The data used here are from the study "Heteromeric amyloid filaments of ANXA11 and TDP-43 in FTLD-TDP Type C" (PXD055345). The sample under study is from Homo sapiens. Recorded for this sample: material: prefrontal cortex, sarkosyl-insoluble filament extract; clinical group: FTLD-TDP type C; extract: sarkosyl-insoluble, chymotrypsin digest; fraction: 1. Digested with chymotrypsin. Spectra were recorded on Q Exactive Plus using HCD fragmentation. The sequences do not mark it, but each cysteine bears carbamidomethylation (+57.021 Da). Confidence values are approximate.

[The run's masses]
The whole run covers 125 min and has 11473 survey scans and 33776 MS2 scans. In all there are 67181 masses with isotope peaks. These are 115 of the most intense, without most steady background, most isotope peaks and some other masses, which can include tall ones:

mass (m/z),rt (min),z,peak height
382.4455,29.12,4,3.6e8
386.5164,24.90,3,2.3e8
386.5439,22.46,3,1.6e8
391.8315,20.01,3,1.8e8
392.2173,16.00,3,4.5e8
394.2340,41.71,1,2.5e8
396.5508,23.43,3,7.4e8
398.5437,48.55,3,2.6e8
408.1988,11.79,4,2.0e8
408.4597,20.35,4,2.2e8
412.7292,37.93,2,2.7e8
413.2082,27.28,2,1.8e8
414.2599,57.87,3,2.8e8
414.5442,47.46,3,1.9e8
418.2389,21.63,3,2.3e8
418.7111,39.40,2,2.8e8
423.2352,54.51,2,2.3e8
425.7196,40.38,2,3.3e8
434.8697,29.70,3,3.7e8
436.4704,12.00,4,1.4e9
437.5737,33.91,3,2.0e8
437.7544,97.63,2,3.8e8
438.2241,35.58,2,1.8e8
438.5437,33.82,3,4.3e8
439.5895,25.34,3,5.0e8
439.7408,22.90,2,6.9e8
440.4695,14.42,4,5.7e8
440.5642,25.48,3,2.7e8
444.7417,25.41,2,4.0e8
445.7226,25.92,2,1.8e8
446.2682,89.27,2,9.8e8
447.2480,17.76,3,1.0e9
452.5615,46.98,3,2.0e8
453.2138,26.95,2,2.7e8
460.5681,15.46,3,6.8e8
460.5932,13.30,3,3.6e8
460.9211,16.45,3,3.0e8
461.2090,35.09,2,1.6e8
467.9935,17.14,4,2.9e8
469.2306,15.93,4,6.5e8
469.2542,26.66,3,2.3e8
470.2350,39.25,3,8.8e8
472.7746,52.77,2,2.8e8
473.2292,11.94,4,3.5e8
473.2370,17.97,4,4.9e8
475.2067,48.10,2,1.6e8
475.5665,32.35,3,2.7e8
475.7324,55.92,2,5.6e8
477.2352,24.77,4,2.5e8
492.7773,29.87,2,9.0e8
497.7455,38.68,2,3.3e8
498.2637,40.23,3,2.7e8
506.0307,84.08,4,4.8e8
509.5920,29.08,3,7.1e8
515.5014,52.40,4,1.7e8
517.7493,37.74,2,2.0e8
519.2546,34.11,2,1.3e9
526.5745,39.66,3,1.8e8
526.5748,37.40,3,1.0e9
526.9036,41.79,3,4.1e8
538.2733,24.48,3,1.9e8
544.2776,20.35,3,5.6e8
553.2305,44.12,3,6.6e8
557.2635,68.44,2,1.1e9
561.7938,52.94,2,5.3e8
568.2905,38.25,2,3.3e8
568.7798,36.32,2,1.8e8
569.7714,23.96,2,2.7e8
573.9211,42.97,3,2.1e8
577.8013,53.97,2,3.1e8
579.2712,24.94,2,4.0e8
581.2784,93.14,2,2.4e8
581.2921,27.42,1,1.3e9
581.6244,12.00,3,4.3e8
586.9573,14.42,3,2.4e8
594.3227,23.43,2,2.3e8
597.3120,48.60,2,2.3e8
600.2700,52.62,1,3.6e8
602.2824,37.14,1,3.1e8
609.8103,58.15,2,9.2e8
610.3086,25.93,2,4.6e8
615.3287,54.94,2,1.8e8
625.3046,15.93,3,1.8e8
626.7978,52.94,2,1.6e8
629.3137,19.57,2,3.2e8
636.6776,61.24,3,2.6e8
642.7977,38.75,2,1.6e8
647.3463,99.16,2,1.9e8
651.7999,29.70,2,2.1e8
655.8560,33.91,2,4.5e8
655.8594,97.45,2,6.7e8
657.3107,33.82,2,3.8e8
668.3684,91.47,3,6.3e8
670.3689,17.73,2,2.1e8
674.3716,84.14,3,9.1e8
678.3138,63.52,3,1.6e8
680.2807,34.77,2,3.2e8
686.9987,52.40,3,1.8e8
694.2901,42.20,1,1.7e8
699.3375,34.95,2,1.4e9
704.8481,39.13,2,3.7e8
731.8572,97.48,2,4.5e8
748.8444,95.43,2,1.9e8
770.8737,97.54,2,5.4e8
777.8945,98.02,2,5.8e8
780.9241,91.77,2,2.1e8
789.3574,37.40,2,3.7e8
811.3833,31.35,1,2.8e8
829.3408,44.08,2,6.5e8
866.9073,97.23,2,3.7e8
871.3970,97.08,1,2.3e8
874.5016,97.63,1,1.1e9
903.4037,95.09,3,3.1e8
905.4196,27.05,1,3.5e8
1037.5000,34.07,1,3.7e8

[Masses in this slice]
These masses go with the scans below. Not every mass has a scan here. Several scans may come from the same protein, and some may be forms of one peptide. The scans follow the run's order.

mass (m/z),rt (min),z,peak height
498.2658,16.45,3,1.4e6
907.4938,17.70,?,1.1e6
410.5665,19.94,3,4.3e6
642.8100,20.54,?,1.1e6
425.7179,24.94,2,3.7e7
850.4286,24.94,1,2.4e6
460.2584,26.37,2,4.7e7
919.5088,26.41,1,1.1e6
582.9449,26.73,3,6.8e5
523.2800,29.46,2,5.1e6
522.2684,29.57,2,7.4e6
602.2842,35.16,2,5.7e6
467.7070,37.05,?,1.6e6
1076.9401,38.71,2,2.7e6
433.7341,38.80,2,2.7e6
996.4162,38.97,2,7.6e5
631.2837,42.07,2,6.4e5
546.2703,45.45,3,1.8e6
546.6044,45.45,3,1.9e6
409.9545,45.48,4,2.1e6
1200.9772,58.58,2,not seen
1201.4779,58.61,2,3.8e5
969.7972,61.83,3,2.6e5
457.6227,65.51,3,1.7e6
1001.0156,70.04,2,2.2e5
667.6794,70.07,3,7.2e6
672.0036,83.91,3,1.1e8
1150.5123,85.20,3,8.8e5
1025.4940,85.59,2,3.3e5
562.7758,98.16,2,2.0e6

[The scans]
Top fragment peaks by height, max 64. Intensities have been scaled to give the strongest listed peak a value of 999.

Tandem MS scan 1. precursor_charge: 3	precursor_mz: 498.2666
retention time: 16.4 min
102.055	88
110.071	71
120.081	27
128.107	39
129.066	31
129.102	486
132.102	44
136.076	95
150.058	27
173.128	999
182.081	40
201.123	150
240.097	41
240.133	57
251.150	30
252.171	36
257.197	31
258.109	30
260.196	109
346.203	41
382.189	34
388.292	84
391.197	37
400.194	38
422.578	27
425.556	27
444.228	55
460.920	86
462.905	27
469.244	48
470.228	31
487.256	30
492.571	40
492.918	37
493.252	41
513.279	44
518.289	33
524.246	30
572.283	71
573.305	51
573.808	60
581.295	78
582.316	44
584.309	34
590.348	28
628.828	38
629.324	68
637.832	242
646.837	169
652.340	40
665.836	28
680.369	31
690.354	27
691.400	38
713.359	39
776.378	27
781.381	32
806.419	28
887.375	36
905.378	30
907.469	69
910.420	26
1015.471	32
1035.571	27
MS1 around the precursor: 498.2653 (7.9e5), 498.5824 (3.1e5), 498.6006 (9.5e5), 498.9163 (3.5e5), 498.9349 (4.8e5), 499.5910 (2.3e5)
Putative peptide: SIEQKTDTSDKKL (confidence 99%)
From: 14-3-3 protein theta (YWHAQ, P27348)
Assignments:
mz,ion
132.102,y1
260.196,y2
388.292,y3
590.348,y5
691.400,y6
346.203,y6++
806.419,y7
907.469,y8
1035.571,y9
518.289,y9++
582.316,y10++
646.837,y11++
201.123,b2
573.305,y10-H2O++
573.808,y10-NH3++
637.832,y11-H2O++
173.128,a2
240.097,int. EQ-H2O
257.197,int. KK
258.109,int. EQ
102.055,E immonium

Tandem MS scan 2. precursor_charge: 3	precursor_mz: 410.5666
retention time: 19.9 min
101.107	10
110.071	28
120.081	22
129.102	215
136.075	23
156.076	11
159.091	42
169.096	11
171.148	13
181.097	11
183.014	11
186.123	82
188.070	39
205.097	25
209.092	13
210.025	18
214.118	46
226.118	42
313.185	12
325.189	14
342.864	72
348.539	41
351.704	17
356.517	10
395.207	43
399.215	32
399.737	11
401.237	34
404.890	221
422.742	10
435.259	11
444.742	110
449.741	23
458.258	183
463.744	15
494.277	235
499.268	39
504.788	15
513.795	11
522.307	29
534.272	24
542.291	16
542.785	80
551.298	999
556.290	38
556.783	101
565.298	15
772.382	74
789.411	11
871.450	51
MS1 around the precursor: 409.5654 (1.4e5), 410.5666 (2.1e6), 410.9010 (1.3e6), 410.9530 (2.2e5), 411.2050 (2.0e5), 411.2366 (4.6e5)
Putative peptide: KNVVGGRRSAW (confidence 99%)
From: 14-3-3 protein theta (YWHAQ, P27348)
Assignments:
mz,ion
205.097,y1
789.411,y7
395.207,y7++
444.742,y8++
494.277,y9++
551.298,y10++
772.382,y7-NH3
871.450,y8-NH3
542.291,y10-H2O++
542.785,y10-NH3++
226.118,b2-NH3
325.189,b3-NH3
504.788,b10-NH3++
101.107,a1
404.890,p-NH3+++
186.123,int. NV-CO
214.118,int. NV
313.185,int. NVV
159.091,W immonium

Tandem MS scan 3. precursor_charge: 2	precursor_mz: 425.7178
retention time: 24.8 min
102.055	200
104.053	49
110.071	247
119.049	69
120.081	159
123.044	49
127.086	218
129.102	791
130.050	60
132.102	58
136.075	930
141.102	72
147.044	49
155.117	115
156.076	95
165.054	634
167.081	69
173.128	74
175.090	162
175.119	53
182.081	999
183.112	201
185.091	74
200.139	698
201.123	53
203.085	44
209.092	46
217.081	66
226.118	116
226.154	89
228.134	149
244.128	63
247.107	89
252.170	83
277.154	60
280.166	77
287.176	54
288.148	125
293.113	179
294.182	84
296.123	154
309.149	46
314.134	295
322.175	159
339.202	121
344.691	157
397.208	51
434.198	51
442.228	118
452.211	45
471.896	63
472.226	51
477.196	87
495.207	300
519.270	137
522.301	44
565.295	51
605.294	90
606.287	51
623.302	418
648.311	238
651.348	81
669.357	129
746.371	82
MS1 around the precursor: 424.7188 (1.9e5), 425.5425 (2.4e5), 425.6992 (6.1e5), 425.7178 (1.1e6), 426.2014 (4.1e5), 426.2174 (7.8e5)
Putative peptide: NLKPSEY (confidence 95%)
From: Choline transporter-like protein 1 (SLC44A1, Q8WWI5)
Assignments:
mz,ion
182.081,y1
495.207,y4
623.302,y5
228.134,b2
669.357,b6
293.113,y2-H2O
477.196,y4-H2O
605.294,y5-H2O
339.202,b3-NH3
522.301,b5-H2O
651.348,b6-H2O
200.139,a2
167.081,int. PS-H2O
185.091,int. PS
217.081,int. SE
226.154,int. KP
296.123,int. PSE-H2O
314.134,int. PSE
442.228,int. KPSE
102.055,E immonium
136.075,Y immonium

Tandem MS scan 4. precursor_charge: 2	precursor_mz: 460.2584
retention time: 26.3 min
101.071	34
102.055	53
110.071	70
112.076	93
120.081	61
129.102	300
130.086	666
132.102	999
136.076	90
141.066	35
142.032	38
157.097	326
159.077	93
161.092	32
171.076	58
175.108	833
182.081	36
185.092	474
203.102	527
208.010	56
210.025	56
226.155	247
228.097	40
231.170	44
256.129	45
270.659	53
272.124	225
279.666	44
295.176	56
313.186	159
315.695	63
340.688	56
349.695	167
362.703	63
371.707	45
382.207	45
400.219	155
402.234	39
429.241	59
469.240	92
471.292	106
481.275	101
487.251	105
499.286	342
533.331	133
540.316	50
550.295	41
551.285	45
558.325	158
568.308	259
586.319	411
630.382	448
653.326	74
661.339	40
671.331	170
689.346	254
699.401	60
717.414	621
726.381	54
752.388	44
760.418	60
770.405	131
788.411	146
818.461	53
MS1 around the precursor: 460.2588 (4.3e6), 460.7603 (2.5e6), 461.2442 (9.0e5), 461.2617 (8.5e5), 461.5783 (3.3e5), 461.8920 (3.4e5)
Putative peptide: TTSPKSSVL (confidence 98%)
From: Choline transporter-like protein 1 (SLC44A1, Q8WWI5)
Assignments:
mz,ion
132.102,y1
231.170,y2
533.331,y5
630.382,y6
315.695,y6++
717.414,y7
818.461,y8
203.102,b2
689.346,b7
788.411,b8
699.401,y7-H2O
185.092,b2-H2O
272.124,b3-H2O
671.331,b7-H2O
770.405,b8-H2O
175.108,a2
760.418,a8
226.155,int. PK
295.176,int. SPK-H2O
313.186,int. SPK
400.219,int. SPKS
402.234,int. KSSV
499.286,int. PKSSV

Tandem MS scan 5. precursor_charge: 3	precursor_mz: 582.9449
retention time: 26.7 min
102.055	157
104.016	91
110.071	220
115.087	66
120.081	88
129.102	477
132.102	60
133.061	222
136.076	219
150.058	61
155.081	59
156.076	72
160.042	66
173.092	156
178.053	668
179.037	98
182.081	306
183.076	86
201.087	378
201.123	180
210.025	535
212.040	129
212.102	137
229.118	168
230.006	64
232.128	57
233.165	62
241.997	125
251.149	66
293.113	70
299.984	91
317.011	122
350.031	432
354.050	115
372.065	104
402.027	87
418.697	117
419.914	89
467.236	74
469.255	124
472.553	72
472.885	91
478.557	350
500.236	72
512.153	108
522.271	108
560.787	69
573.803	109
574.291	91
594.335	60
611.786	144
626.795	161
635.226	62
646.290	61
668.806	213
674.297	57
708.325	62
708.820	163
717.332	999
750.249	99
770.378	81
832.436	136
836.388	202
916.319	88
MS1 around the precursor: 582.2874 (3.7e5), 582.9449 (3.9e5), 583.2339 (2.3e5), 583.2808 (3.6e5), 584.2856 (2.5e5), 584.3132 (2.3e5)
Putative peptide: EAIPNSGMDHTQRKY (confidence 99%)
From: Choline transporter-like protein 1 (SLC44A1, Q8WWI5)
Assignments:
mz,ion
182.081,y1
594.335,y4
832.436,y6
611.786,y10++
668.806,y11++
717.332,y12++
478.557,y12+++
201.087,b2
708.325,y12-H2O++
708.820,y12-NH3++
183.076,b2-H2O
102.055,a1
173.092,a2
110.071,H immonium
136.076,Y immonium

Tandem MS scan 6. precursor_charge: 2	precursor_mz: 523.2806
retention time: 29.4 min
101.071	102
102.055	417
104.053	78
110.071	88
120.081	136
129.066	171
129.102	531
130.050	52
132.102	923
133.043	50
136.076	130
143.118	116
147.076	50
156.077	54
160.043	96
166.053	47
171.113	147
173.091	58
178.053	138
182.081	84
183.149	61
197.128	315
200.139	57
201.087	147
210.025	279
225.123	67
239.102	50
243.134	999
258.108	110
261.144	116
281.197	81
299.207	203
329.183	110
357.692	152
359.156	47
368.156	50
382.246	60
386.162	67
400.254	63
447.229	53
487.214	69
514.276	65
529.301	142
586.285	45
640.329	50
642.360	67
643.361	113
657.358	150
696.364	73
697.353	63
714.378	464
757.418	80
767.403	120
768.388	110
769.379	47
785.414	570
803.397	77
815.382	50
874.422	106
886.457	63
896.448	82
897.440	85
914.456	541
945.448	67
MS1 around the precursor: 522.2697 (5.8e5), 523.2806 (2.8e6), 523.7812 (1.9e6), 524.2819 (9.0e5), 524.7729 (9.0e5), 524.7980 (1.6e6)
Putative peptide: KAVTEQGAEL (confidence 99%)
From: 14-3-3 protein theta (YWHAQ, P27348)
Assignments:
mz,ion
132.102,y1
261.144,y2
200.139,b2
299.207,b3
400.254,b4
529.301,b5
657.358,b6
329.183,b6++
714.378,b7
357.692,b7++
785.414,b8
914.456,b9
243.134,y2-H2O
281.197,b3-H2O
382.246,b4-H2O
640.329,b6-NH3
696.364,b7-H2O
697.353,b7-NH3
767.403,b8-H2O
768.388,b8-NH3
896.448,b9-H2O
757.418,a8
886.457,a9
514.276,p-H2O++
129.066,int. GA
143.118,int. AV-CO
171.113,int. AV
173.091,int. AE-CO
201.087,int. AE
258.108,int. EQ
359.156,int. TEQ
101.071,Q immonium
102.055,E immonium

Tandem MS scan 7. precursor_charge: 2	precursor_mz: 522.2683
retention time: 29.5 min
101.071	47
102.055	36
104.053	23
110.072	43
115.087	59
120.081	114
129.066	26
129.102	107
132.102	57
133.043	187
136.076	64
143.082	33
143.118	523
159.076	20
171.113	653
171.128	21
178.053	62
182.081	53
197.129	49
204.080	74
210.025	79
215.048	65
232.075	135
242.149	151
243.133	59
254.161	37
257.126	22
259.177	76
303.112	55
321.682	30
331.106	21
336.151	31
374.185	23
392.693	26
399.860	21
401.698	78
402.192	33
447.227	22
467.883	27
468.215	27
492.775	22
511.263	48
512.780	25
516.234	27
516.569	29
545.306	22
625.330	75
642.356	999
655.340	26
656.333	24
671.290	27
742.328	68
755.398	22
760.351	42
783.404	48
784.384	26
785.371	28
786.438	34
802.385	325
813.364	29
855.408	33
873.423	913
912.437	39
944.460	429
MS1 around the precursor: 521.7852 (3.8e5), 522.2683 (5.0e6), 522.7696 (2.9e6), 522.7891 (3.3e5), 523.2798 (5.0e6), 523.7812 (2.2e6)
Putative peptide: VAACPRQEL (confidence 99%)
From: Choline transporter-like protein 1 (SLC44A1, Q8WWI5)
Assignments:
mz,ion
132.102,y1
545.306,y4
642.356,y5
321.682,y5++
802.385,y6
401.698,y6++
873.423,y7
944.460,y8
171.113,b2
242.149,b3
655.340,b6
912.437,b8
243.133,y2-H2O
625.330,y5-NH3
784.384,y6-H2O
392.693,y6-H2O++
855.408,y7-H2O
143.118,a2
115.087,int. AA-CO
143.082,int. AA
204.080,int. AC-CO
232.075,int. AC
254.161,int. PR
303.112,int. AAC
511.263,int. PRQE
101.071,Q immonium
102.055,E immonium
133.043,C(cam) immonium

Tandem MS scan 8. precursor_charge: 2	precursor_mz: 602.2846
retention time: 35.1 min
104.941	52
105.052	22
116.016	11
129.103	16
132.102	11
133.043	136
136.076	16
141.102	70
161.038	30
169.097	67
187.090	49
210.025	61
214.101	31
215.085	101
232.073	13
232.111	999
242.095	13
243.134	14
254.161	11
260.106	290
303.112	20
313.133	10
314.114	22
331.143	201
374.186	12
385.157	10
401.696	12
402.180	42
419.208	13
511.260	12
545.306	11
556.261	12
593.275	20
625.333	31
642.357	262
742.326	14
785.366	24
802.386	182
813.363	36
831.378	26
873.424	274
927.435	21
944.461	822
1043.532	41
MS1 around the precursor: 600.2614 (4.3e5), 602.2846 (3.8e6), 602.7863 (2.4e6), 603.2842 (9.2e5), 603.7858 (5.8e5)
Compared with scan 7, the neutral mass is about 160.03 Da heavier. The peaks in common include scan 7's y1, y4, y5, y6, y6++, y7 and y8. Moved by the same mass: scan 7's b2 to 331.143 (b3 here), b3 to 402.180 (b4 here).
Putative peptide: CVAACPRQEL (confidence 99%)
From: Choline transporter-like protein 1 (SLC44A1, Q8WWI5)
Assignments:
mz,ion
132.102,y1
545.306,y4
642.357,y5
802.386,y6
401.696,y6++
873.424,y7
944.461,y8
1043.532,y9
260.106,b2
331.143,b3
402.180,b4
243.134,y2-H2O
625.333,y5-NH3
785.366,y6-NH3
927.435,y8-NH3
242.095,b2-H2O
313.133,b3-H2O
133.043,a1
232.111,a2
374.186,a4
593.275,p-H2O++
232.073,int. AC
254.161,int. PR
303.112,int. AAC
511.260,int. PRQE

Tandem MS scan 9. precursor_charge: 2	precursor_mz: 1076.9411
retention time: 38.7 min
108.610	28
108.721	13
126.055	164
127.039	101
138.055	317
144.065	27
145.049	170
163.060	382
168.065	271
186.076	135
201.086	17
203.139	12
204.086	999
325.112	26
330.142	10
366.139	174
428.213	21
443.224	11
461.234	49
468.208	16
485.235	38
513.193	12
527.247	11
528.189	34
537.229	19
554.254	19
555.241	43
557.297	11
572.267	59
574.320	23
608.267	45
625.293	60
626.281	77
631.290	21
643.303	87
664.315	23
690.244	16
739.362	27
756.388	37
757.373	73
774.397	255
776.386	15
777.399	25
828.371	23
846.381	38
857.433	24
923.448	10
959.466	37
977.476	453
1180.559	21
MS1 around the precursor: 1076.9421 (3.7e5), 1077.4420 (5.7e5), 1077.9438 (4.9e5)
Putative peptide: AEIN[+1378.4757]GSAL (confidence 90%)
From: Choline transporter-like protein 1 (SLC44A1, Q8WWI5)
Assignments:
mz,ion
203.139,y2
461.234,y5
574.320,y6
201.086,b2
428.213,b4
485.235,b5
572.267,b6
643.303,b7
443.224,y5-H2O
557.297,y6-NH3
468.208,b5-NH3
554.254,b6-H2O
555.241,b6-NH3
625.293,b7-H2O
626.281,b7-NH3
138.055,oxonium HexNAc fragment
144.065,oxonium HexNAc fragment
168.065,oxonium HexNAc-2H2O
186.076,oxonium HexNAc-H2O
204.086,oxonium HexNAc
366.139,oxonium HexHexNAc
528.189,oxonium Hex2HexNAc
774.397,Y0
977.476,Y1
1180.559,Y2
330.142,int. NGSA

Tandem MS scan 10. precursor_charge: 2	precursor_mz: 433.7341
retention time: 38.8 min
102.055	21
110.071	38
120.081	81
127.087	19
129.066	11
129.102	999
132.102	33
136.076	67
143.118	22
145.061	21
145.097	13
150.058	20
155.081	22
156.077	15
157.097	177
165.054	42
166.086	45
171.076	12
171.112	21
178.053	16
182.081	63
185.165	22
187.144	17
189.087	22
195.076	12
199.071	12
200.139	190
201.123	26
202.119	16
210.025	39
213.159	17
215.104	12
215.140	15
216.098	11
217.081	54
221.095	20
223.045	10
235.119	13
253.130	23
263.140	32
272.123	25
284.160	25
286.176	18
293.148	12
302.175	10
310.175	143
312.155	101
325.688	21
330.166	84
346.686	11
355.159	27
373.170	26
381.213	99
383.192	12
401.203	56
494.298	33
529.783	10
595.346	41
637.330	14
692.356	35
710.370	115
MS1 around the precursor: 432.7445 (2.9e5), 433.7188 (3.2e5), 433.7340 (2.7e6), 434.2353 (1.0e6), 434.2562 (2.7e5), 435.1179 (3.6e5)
Putative peptide: GVDTIAKY (confidence 99%)
From: UBX domain-containing protein 6 (UBXN6, Q9BZV1)
Assignments:
mz,ion
182.081,y1
310.175,y2
381.213,y3
494.298,y4
595.346,y5
710.370,y6
157.097,b2
272.123,b3
373.170,b4
293.148,y2-NH3
692.356,y6-H2O
346.686,y6-H2O++
355.159,b4-H2O
129.102,a2
187.144,int. TI-CO
189.087,int. DT-CO
199.071,int. DT-H2O
200.139,int. AK
215.104,int. VD
215.140,int. TI
217.081,int. DT
286.176,int. TIA
312.155,int. DTI-H2O
330.166,int. DTI
401.203,int. DTIA
136.076,Y immonium

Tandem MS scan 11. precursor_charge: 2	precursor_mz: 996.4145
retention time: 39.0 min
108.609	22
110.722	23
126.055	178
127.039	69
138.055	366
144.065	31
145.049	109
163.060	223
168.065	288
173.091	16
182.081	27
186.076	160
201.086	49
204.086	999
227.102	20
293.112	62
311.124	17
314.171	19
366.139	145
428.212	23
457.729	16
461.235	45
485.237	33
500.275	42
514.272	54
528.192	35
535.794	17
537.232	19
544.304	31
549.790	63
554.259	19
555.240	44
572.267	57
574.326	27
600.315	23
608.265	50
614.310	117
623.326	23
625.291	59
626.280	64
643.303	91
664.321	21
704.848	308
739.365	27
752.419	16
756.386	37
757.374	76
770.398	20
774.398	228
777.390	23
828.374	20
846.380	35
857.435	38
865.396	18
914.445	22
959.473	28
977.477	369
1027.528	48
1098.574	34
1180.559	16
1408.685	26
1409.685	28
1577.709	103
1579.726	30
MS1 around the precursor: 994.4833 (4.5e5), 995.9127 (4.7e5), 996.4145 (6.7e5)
Putative peptide: AEIN[+1216.4229]GSAL with an M+1 precursor (confidence 90%)
From: Choline transporter-like protein 1 (SLC44A1, Q8WWI5)
Assignments:
mz,ion
461.235,y5
574.326,y6
201.086,b2
314.171,b3
428.212,b4
485.237,b5
572.267,b6
643.303,b7
554.259,b6-H2O
555.240,b6-NH3
625.291,b7-H2O
626.280,b7-NH3
173.091,a2
138.055,oxonium HexNAc fragment
144.065,oxonium HexNAc fragment
168.065,oxonium HexNAc-2H2O
186.076,oxonium HexNAc-H2O
204.086,oxonium HexNAc
366.139,oxonium HexHexNAc
528.192,oxonium Hex2HexNAc
774.398,Y0
977.477,Y1
1180.559,Y2

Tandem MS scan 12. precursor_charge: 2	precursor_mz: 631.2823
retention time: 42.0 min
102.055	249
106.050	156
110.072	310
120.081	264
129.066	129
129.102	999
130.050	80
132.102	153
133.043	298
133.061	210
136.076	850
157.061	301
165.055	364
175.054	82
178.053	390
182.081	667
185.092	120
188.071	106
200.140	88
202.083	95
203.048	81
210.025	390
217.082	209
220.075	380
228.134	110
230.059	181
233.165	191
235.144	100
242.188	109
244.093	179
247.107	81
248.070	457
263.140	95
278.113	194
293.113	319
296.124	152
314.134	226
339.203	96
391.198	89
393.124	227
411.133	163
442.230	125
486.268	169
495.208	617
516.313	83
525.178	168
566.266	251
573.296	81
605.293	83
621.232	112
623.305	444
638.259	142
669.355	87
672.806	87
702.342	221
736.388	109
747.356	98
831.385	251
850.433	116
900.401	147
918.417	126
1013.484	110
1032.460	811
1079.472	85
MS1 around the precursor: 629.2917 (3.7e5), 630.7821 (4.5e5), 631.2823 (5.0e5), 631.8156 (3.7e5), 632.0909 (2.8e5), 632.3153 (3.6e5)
Putative peptide: CSYNLKPSEY with an M+1 precursor (confidence 99%)
From: Choline transporter-like protein 1 (SLC44A1, Q8WWI5)
Assignments:
mz,ion
182.081,y1
495.208,y4
623.305,y5
736.388,y6
850.433,y7
1013.484,y8
248.070,b2
411.133,b3
525.178,b4
638.259,b5
293.113,y2-H2O
605.293,y5-H2O
230.059,b2-H2O
393.124,b3-H2O
621.232,b5-NH3
133.043,a1
220.075,a2
296.124,int. PSE-H2O
314.134,int. PSE
391.198,int. YNL
442.230,int. KPSE
102.055,E immonium
136.076,Y immonium

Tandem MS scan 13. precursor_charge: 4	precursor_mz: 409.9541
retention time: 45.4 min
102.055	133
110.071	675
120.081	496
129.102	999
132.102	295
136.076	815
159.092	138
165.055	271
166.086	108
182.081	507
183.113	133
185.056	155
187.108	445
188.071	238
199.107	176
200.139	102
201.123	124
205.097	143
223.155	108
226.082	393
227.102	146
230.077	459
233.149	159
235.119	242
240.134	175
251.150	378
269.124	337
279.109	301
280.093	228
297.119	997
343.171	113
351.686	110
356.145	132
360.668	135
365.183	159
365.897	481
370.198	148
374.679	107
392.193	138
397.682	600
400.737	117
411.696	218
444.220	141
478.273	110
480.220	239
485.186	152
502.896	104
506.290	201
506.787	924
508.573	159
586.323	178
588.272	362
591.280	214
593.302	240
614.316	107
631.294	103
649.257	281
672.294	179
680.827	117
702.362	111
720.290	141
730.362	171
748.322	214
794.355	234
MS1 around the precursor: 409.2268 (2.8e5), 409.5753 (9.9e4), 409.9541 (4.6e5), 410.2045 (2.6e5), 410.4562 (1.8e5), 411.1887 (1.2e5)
Putative peptide: LDNIHLHPEEEKY (confidence 90%)
From: UBX domain-containing protein 6 (UBXN6, Q9BZV1)
Assignments:
mz,ion
182.081,y1
794.355,y6
397.682,y6++
591.280,y9++
508.573,y12+++
593.302,b5
201.123,a2
356.145,int. PEE
478.273,int. NIHL
480.220,int. DNIH
485.186,int. PEEE
102.055,E immonium
110.071,H immonium
136.076,Y immonium

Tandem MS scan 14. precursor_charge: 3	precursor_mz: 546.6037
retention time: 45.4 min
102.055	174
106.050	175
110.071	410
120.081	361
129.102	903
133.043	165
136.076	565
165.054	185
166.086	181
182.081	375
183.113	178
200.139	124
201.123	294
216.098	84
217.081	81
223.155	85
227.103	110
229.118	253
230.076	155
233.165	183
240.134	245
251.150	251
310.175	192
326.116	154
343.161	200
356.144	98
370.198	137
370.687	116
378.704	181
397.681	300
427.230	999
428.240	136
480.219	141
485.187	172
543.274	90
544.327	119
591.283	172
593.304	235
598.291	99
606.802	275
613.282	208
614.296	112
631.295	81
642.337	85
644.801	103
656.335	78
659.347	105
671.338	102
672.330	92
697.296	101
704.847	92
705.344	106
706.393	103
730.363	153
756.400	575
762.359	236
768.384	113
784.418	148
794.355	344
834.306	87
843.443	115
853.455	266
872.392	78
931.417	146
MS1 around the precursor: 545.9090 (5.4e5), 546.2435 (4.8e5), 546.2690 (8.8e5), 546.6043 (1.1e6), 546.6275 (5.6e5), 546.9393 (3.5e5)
Putative peptide: LDNIHLHPEEEKY with an M+1 precursor (confidence 99%)
From: UBX domain-containing protein 6 (UBXN6, Q9BZV1)
Assignments:
mz,ion
182.081,y1
310.175,y2
697.296,y5
794.355,y6
397.681,y6++
931.417,y7
591.283,y9++
704.847,y11++
762.359,y12++
229.118,b2
343.161,b3
593.304,b5
706.393,b6
843.443,b7
201.123,a2
356.144,int. PEE
480.219,int. DNIH
485.187,int. PEEE
613.282,int. PEEEK
102.055,E immonium
110.071,H immonium
136.076,Y immonium
705.344,y11++ isotope

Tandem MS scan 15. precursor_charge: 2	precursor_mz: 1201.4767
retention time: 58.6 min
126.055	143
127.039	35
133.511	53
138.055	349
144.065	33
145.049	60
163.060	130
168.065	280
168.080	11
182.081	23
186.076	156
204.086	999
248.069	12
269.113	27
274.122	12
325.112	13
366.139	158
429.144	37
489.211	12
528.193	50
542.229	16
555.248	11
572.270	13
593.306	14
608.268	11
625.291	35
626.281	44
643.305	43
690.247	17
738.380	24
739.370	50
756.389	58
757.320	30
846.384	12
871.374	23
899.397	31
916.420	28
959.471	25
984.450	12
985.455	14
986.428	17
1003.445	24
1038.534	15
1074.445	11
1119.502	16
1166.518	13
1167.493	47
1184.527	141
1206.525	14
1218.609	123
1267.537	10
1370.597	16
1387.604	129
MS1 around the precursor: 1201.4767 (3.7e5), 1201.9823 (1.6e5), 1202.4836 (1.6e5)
Putative peptide: AEIN[+1216.4229]GSALCSY with an M+1 precursor (confidence 90%)
From: Choline transporter-like protein 1 (SLC44A1, Q8WWI5)
Assignments:
mz,ion
182.081,y1
269.113,y2
429.144,y3
542.229,y4
757.320,y7
984.450,y9
572.270,b6
643.305,b7
756.389,b8
916.420,b9
1003.445,b10
625.291,b7-H2O
626.281,b7-NH3
738.380,b8-H2O
739.370,b8-NH3
899.397,b9-NH3
986.428,b10-NH3
138.055,oxonium HexNAc fragment
144.065,oxonium HexNAc fragment
168.065,oxonium HexNAc-2H2O
186.076,oxonium HexNAc-H2O
204.086,oxonium HexNAc
366.139,oxonium HexHexNAc
528.193,oxonium Hex2HexNAc
1184.527,Y0
1387.604,Y1
248.069,int. CS
274.122,int. LC
985.455,y9 isotope

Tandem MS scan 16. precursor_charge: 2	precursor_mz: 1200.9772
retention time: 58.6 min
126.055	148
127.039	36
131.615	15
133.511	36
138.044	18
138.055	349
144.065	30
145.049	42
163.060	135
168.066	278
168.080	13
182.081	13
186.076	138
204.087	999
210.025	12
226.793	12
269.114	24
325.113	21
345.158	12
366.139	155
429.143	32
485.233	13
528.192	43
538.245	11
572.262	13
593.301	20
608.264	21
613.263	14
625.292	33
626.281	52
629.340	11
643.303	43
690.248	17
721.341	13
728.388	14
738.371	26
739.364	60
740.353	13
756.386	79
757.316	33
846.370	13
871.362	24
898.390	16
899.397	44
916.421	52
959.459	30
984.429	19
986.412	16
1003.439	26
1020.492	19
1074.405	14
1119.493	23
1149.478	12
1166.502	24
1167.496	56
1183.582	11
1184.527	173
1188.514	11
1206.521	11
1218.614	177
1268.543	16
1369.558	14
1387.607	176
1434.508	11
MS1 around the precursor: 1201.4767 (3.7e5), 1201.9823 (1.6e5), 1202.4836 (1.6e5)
Putative peptide: AEIN[+1216.4229]GSALCSY (confidence 90%)
From: Choline transporter-like protein 1 (SLC44A1, Q8WWI5)
Assignments:
mz,ion
182.081,y1
269.114,y2
429.143,y3
613.263,y5
757.316,y7
871.362,y8
984.429,y9
485.233,b5
572.262,b6
643.303,b7
756.386,b8
916.421,b9
1003.439,b10
625.292,b7-H2O
626.281,b7-NH3
738.371,b8-H2O
739.364,b8-NH3
899.397,b9-NH3
986.412,b10-NH3
728.388,a8
138.055,oxonium HexNAc fragment
144.065,oxonium HexNAc fragment
168.066,oxonium HexNAc-2H2O
186.076,oxonium HexNAc-H2O
204.087,oxonium HexNAc
366.139,oxonium HexHexNAc
528.192,oxonium Hex2HexNAc
1184.527,Y0
1387.607,Y1
345.158,int. ALC

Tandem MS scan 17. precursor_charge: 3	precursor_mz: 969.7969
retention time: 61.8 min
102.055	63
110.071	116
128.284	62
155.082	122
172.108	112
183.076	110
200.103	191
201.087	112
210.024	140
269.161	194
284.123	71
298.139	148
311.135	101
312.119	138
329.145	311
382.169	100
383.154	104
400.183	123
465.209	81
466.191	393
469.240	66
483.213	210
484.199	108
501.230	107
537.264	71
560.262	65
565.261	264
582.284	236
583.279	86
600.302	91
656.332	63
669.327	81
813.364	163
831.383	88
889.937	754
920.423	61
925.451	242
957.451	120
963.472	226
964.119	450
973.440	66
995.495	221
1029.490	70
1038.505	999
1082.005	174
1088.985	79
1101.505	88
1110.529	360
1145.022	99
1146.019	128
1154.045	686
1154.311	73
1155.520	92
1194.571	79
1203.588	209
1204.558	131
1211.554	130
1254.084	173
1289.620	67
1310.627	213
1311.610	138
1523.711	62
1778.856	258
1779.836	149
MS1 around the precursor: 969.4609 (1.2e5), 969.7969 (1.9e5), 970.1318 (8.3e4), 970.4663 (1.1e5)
Putative peptide: QAEATVSGSPEAPGTNVVSEPREEGSAHL with an M+1 precursor (confidence 99%)
From: UBX domain-containing protein 6 (UBXN6, Q9BZV1)
Assignments:
mz,ion
269.161,y2
995.495,y9
1211.554,y11
1310.627,y12
1778.856,y17
889.937,y17++
925.451,y18++
1038.505,y20++
1082.005,y21++
1110.529,y22++
1154.045,y23++
1203.588,y24++
1289.620,y26++
200.103,b2
329.145,b3
400.183,b4
501.230,b5
600.302,b6
831.383,b9
1029.490,y20-H2O++
1194.571,y24-H2O++
183.076,b2-NH3
311.135,b3-H2O
312.119,b3-NH3
382.169,b4-H2O
383.154,b4-NH3
483.213,b5-H2O
484.199,b5-NH3
582.284,b6-H2O
583.279,b6-NH3
669.327,b7-H2O
813.364,b9-H2O
172.108,a2
963.472,p-H2O+++
155.082,int. PG
201.087,int. AE
298.139,int. PEA
469.240,int. PGTNV
102.055,E immonium
110.071,H immonium

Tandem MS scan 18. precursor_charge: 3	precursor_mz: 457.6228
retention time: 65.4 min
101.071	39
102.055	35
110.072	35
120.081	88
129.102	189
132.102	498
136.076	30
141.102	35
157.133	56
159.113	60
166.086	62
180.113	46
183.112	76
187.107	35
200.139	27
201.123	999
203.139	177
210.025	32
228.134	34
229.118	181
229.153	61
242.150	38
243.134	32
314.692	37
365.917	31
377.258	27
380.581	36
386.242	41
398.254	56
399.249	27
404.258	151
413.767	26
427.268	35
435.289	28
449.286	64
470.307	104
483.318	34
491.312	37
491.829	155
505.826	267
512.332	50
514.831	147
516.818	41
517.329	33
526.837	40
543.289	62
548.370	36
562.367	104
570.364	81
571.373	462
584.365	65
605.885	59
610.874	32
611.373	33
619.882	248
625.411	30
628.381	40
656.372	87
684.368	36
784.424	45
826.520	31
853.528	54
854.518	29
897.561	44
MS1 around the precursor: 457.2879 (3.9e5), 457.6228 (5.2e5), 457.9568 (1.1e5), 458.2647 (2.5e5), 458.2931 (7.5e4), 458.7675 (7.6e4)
Putative peptide: DLINRKIKSVAL with an M+1 precursor (confidence 99%)
From: Choline transporter-like protein 1 (SLC44A1, Q8WWI5)
Assignments:
mz,ion
132.102,y1
203.139,y2
517.329,y5
514.831,y9++
571.373,y10++
229.118,b2
853.528,b7
427.268,b7++
491.312,b8++
584.365,b10++
619.882,b11++
505.826,y9-H2O++
562.367,y10-H2O++
610.874,b11-H2O++
611.373,b11-NH3++
201.123,a2
159.113,int. SV-CO
187.107,int. SV
200.139,int. IN-CO
228.134,int. IN
386.242,int. KSVA
399.249,int. NRK
512.332,int. INRK

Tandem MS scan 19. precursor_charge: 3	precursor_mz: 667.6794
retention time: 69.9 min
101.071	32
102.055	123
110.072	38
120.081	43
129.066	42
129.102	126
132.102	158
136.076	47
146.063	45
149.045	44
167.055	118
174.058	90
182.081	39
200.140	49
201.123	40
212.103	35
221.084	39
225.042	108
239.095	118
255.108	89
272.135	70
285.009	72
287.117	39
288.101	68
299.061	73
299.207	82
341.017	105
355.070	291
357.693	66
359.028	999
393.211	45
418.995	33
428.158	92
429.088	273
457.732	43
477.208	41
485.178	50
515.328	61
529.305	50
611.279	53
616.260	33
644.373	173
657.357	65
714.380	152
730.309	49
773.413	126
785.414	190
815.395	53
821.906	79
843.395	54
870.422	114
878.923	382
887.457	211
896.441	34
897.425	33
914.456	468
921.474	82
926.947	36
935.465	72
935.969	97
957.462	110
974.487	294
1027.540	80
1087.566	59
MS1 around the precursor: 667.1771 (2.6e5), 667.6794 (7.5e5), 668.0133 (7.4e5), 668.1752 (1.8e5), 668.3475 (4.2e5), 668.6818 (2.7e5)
Against scan 6, this peptide measures about 955.47 Da heavier. Shared peaks include scan 6's b2, b3, b6, b7, b7++, b8, b9 and y1.
Putative peptide: KAVTEQGAELSNEERNLL (confidence 99%)
From: 14-3-3 protein theta (YWHAQ, P27348)
Assignments:
mz,ion
132.102,y1
515.328,y4
644.373,y5
773.413,y6
887.457,y7
974.487,y8
1087.566,y9
200.140,b2
299.207,b3
657.357,b6
714.380,b7
357.693,b7++
785.414,b8
393.211,b8++
914.456,b9
457.732,b9++
1027.540,b10
821.906,b15++
878.923,b16++
935.465,b17++
870.422,y7-NH3
957.462,y8-NH3
843.395,y15-NH3++
896.441,b9-H2O
897.425,b9-NH3
926.947,b17-NH3++
129.066,int. GA
201.123,int. VT
101.071,Q immonium
102.055,E immonium
935.969,b17++ isotope

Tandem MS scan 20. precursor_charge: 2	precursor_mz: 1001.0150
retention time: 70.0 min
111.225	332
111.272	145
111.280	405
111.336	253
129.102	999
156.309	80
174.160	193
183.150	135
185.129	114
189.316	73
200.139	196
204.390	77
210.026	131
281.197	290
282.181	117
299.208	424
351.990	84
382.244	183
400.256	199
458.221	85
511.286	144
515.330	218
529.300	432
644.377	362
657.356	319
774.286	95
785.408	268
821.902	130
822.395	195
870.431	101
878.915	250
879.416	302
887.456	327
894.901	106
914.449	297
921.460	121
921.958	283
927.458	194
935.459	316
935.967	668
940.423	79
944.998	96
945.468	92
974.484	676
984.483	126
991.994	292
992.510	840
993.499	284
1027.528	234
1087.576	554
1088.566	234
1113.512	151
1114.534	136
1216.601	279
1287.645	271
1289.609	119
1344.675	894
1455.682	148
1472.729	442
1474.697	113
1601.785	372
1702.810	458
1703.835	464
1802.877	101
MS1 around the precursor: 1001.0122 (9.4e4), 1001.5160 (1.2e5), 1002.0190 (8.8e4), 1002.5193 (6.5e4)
Same neutral mass as scan 19, in a different charge state and at about the same time. The peaks in common include scan 19's b15++, b16++, b17++, y4, y5, y7, y8 and y9.
Putative peptide: KAVTEQGAELSNEERNLL (confidence 99%)
From: 14-3-3 protein theta (YWHAQ, P27348)
Assignments:
mz,ion
515.330,y4
644.377,y5
887.456,y7
974.484,y8
1087.576,y9
1216.601,y10
1287.645,y11
1344.675,y12
1472.729,y13
1601.785,y14
1702.810,y15
200.139,b2
299.208,b3
400.256,b4
529.300,b5
657.356,b6
785.408,b8
914.449,b9
1027.528,b10
821.902,b15++
878.915,b16++
935.459,b17++
870.431,y7-NH3
1455.682,y13-NH3
281.197,b3-H2O
282.181,b3-NH3
382.244,b4-H2O
511.286,b5-H2O
991.994,p-H2O++
992.510,p-NH3++
458.221,int. VTEQ
879.416,b16++ isotope
935.967,b17++ isotope

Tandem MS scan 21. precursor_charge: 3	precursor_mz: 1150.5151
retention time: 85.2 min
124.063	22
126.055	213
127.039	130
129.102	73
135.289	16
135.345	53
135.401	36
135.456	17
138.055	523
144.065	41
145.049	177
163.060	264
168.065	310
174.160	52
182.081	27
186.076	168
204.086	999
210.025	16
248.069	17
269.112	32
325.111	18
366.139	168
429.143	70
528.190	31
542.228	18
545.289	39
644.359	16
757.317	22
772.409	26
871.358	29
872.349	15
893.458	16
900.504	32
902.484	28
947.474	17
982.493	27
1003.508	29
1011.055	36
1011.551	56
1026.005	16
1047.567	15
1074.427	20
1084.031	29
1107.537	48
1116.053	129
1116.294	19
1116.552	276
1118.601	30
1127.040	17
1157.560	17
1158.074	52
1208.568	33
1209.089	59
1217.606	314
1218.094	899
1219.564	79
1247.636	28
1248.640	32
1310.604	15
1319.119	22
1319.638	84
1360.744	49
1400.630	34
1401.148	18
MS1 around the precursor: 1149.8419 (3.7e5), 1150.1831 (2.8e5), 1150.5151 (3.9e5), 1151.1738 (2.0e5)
Putative peptide: KTLSDVQKFAEIN[+1216.4229]GSALCSY with an M+2 precursor (confidence 90%)
From: Choline transporter-like protein 1 (SLC44A1, Q8WWI5)
Assignments:
mz,ion
182.081,y1
269.112,y2
429.143,y3
542.228,y4
757.317,y7
871.358,y8
545.289,b5
644.359,b6
772.409,b7
900.504,b8
1047.567,b9
1360.744,b12
893.458,b17-NH3++
138.055,oxonium HexNAc fragment
144.065,oxonium HexNAc fragment
168.065,oxonium HexNAc-2H2O
186.076,oxonium HexNAc-H2O
204.086,oxonium HexNAc
366.139,oxonium HexHexNAc
528.190,oxonium Hex2HexNAc
1116.053,Y0++
1217.606,Y1++
1319.119,Y2++
248.069,int. CS
1116.552,Y0++ isotope

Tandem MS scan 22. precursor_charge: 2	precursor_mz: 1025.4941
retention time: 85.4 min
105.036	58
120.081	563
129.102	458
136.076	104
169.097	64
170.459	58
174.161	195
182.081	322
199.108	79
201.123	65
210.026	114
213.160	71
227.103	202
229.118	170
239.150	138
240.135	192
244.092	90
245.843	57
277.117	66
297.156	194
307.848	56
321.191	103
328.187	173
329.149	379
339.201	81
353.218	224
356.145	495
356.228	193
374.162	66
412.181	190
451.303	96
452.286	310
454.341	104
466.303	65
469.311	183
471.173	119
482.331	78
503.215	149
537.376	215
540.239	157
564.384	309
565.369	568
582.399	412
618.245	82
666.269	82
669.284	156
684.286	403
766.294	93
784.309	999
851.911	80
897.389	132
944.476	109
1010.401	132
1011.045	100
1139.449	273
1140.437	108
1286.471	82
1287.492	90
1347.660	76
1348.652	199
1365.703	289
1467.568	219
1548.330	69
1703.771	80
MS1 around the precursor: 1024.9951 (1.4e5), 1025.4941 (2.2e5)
Putative peptide: QKVLLPAQDQEDPEEFY with an M+1 precursor (confidence 90%)
From: UBX domain-containing protein 6 (UBXN6, Q9BZV1)
Assignments:
mz,ion
182.081,y1
329.149,y2
684.286,y5
356.228,b3
469.311,b4
582.399,b5
1365.703,b12
666.269,y5-H2O
239.150,b2-H2O
240.135,b2-NH3
339.201,b3-NH3
451.303,b4-H2O
452.286,b4-NH3
564.384,b5-H2O
565.369,b5-NH3
851.911,b15-H2O++
169.097,int. PA
199.108,int. PE-CO
213.160,int. VL
227.103,int. PE
244.092,int. QD
277.117,int. EF
297.156,int. PAQ
356.145,int. PEE
412.181,int. PAQD
454.341,int. KVLL
471.173,int. EDPE
503.215,int. PEEF
540.239,int. PAQDQ
669.284,int. PAQDQE
120.081,F immonium
136.076,Y immonium

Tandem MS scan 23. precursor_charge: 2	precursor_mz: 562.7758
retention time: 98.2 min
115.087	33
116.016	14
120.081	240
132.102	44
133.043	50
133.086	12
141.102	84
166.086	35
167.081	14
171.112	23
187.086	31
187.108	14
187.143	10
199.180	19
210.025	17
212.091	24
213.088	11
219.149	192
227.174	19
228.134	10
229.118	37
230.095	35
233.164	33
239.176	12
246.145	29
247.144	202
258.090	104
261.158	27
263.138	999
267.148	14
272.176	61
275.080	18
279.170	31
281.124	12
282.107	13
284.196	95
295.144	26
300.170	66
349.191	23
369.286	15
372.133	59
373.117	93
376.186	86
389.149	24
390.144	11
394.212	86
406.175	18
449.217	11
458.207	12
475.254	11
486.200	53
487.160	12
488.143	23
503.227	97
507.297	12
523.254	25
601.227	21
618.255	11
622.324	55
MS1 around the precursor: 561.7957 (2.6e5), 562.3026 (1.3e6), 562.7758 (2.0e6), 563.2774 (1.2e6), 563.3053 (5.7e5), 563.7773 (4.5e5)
Putative peptide: VFFLDPCNL (confidence 99%)
From: Choline transporter-like protein 1 (SLC44A1, Q8WWI5)
Assignments:
mz,ion
132.102,y1
246.145,y2
406.175,y3
503.227,y4
618.255,y5
247.144,b2
394.212,b3
507.297,b4
622.324,b5
228.134,y2-H2O
229.118,y2-NH3
389.149,y3-NH3
486.200,y4-NH3
601.227,y5-NH3
219.149,a2
372.133,int. PCN
373.117,int. DPC
376.186,int. FLD
487.160,int. DPCN
523.254,int. FFLD
120.081,F immonium
133.043,C(cam) immonium

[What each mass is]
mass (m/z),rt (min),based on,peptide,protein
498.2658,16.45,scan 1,SIEQKTDTSDKKL,YWHAQ
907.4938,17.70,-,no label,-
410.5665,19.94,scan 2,KNVVGGRRSAW,YWHAQ
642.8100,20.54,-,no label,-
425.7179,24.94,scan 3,NLKPSEY,SLC44A1
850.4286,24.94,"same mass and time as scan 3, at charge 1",NLKPSEY,SLC44A1
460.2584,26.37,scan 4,TTSPKSSVL,SLC44A1
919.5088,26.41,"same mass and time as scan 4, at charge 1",TTSPKSSVL,SLC44A1
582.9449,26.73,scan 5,EAIPNSGMDHTQRKY,SLC44A1
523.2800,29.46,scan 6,KAVTEQGAEL,YWHAQ
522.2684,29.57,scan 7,VAACPRQEL,SLC44A1
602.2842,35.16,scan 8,CVAACPRQEL,SLC44A1
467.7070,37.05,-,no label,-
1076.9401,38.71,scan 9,AEIN[+1378.4757]GSAL,SLC44A1
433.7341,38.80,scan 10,GVDTIAKY,UBXN6
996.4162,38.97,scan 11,AEIN[+1216.4229]GSAL with an M+1 precursor,SLC44A1
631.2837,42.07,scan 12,CSYNLKPSEY with an M+1 precursor,SLC44A1
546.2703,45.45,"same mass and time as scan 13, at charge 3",LDNIHLHPEEEKY,UBXN6
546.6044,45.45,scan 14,LDNIHLHPEEEKY with an M+1 precursor,UBXN6
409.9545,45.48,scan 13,LDNIHLHPEEEKY,UBXN6
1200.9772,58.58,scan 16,AEIN[+1216.4229]GSALCSY,SLC44A1
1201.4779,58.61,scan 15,AEIN[+1216.4229]GSALCSY with an M+1 precursor,SLC44A1
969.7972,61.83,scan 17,QAEATVSGSPEAPGTNVVSEPREEGSAHL with an M+1 precursor,UBXN6
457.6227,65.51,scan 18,DLINRKIKSVAL with an M+1 precursor,SLC44A1
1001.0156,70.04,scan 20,KAVTEQGAELSNEERNLL,YWHAQ
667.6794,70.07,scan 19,KAVTEQGAELSNEERNLL,YWHAQ
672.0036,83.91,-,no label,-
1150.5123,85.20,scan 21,KTLSDVQKFAEIN[+1216.4229]GSALCSY with an M+2 precursor,SLC44A1
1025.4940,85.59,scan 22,QKVLLPAQDQEDPEEFY with an M+1 precursor,UBXN6
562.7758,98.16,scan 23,VFFLDPCNL,SLC44A1

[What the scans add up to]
- Scans 1, 2, 6, 19 and 20: 4 peptides of 14-3-3 protein theta (YWHAQ, P27348). These scans cover residues 27-44, 49-59 and 64-76 of its 245 residues.
- Scans 3, 4, 5, 7, 8, 9, 11, 12, 15, 16, 18, 21 and 23: 11 peptides of Choline transporter-like protein 1 (SLC44A1, Q8WWI5). These scans cover residues 77-158 of its 657 residues.
- Scans 10, 13, 14, 17 and 22: 4 peptides of UBX domain-containing protein 6 (UBXN6, Q9BZV1). These scans cover residues 88-116, 174-194 and 224-240 of its 441 residues.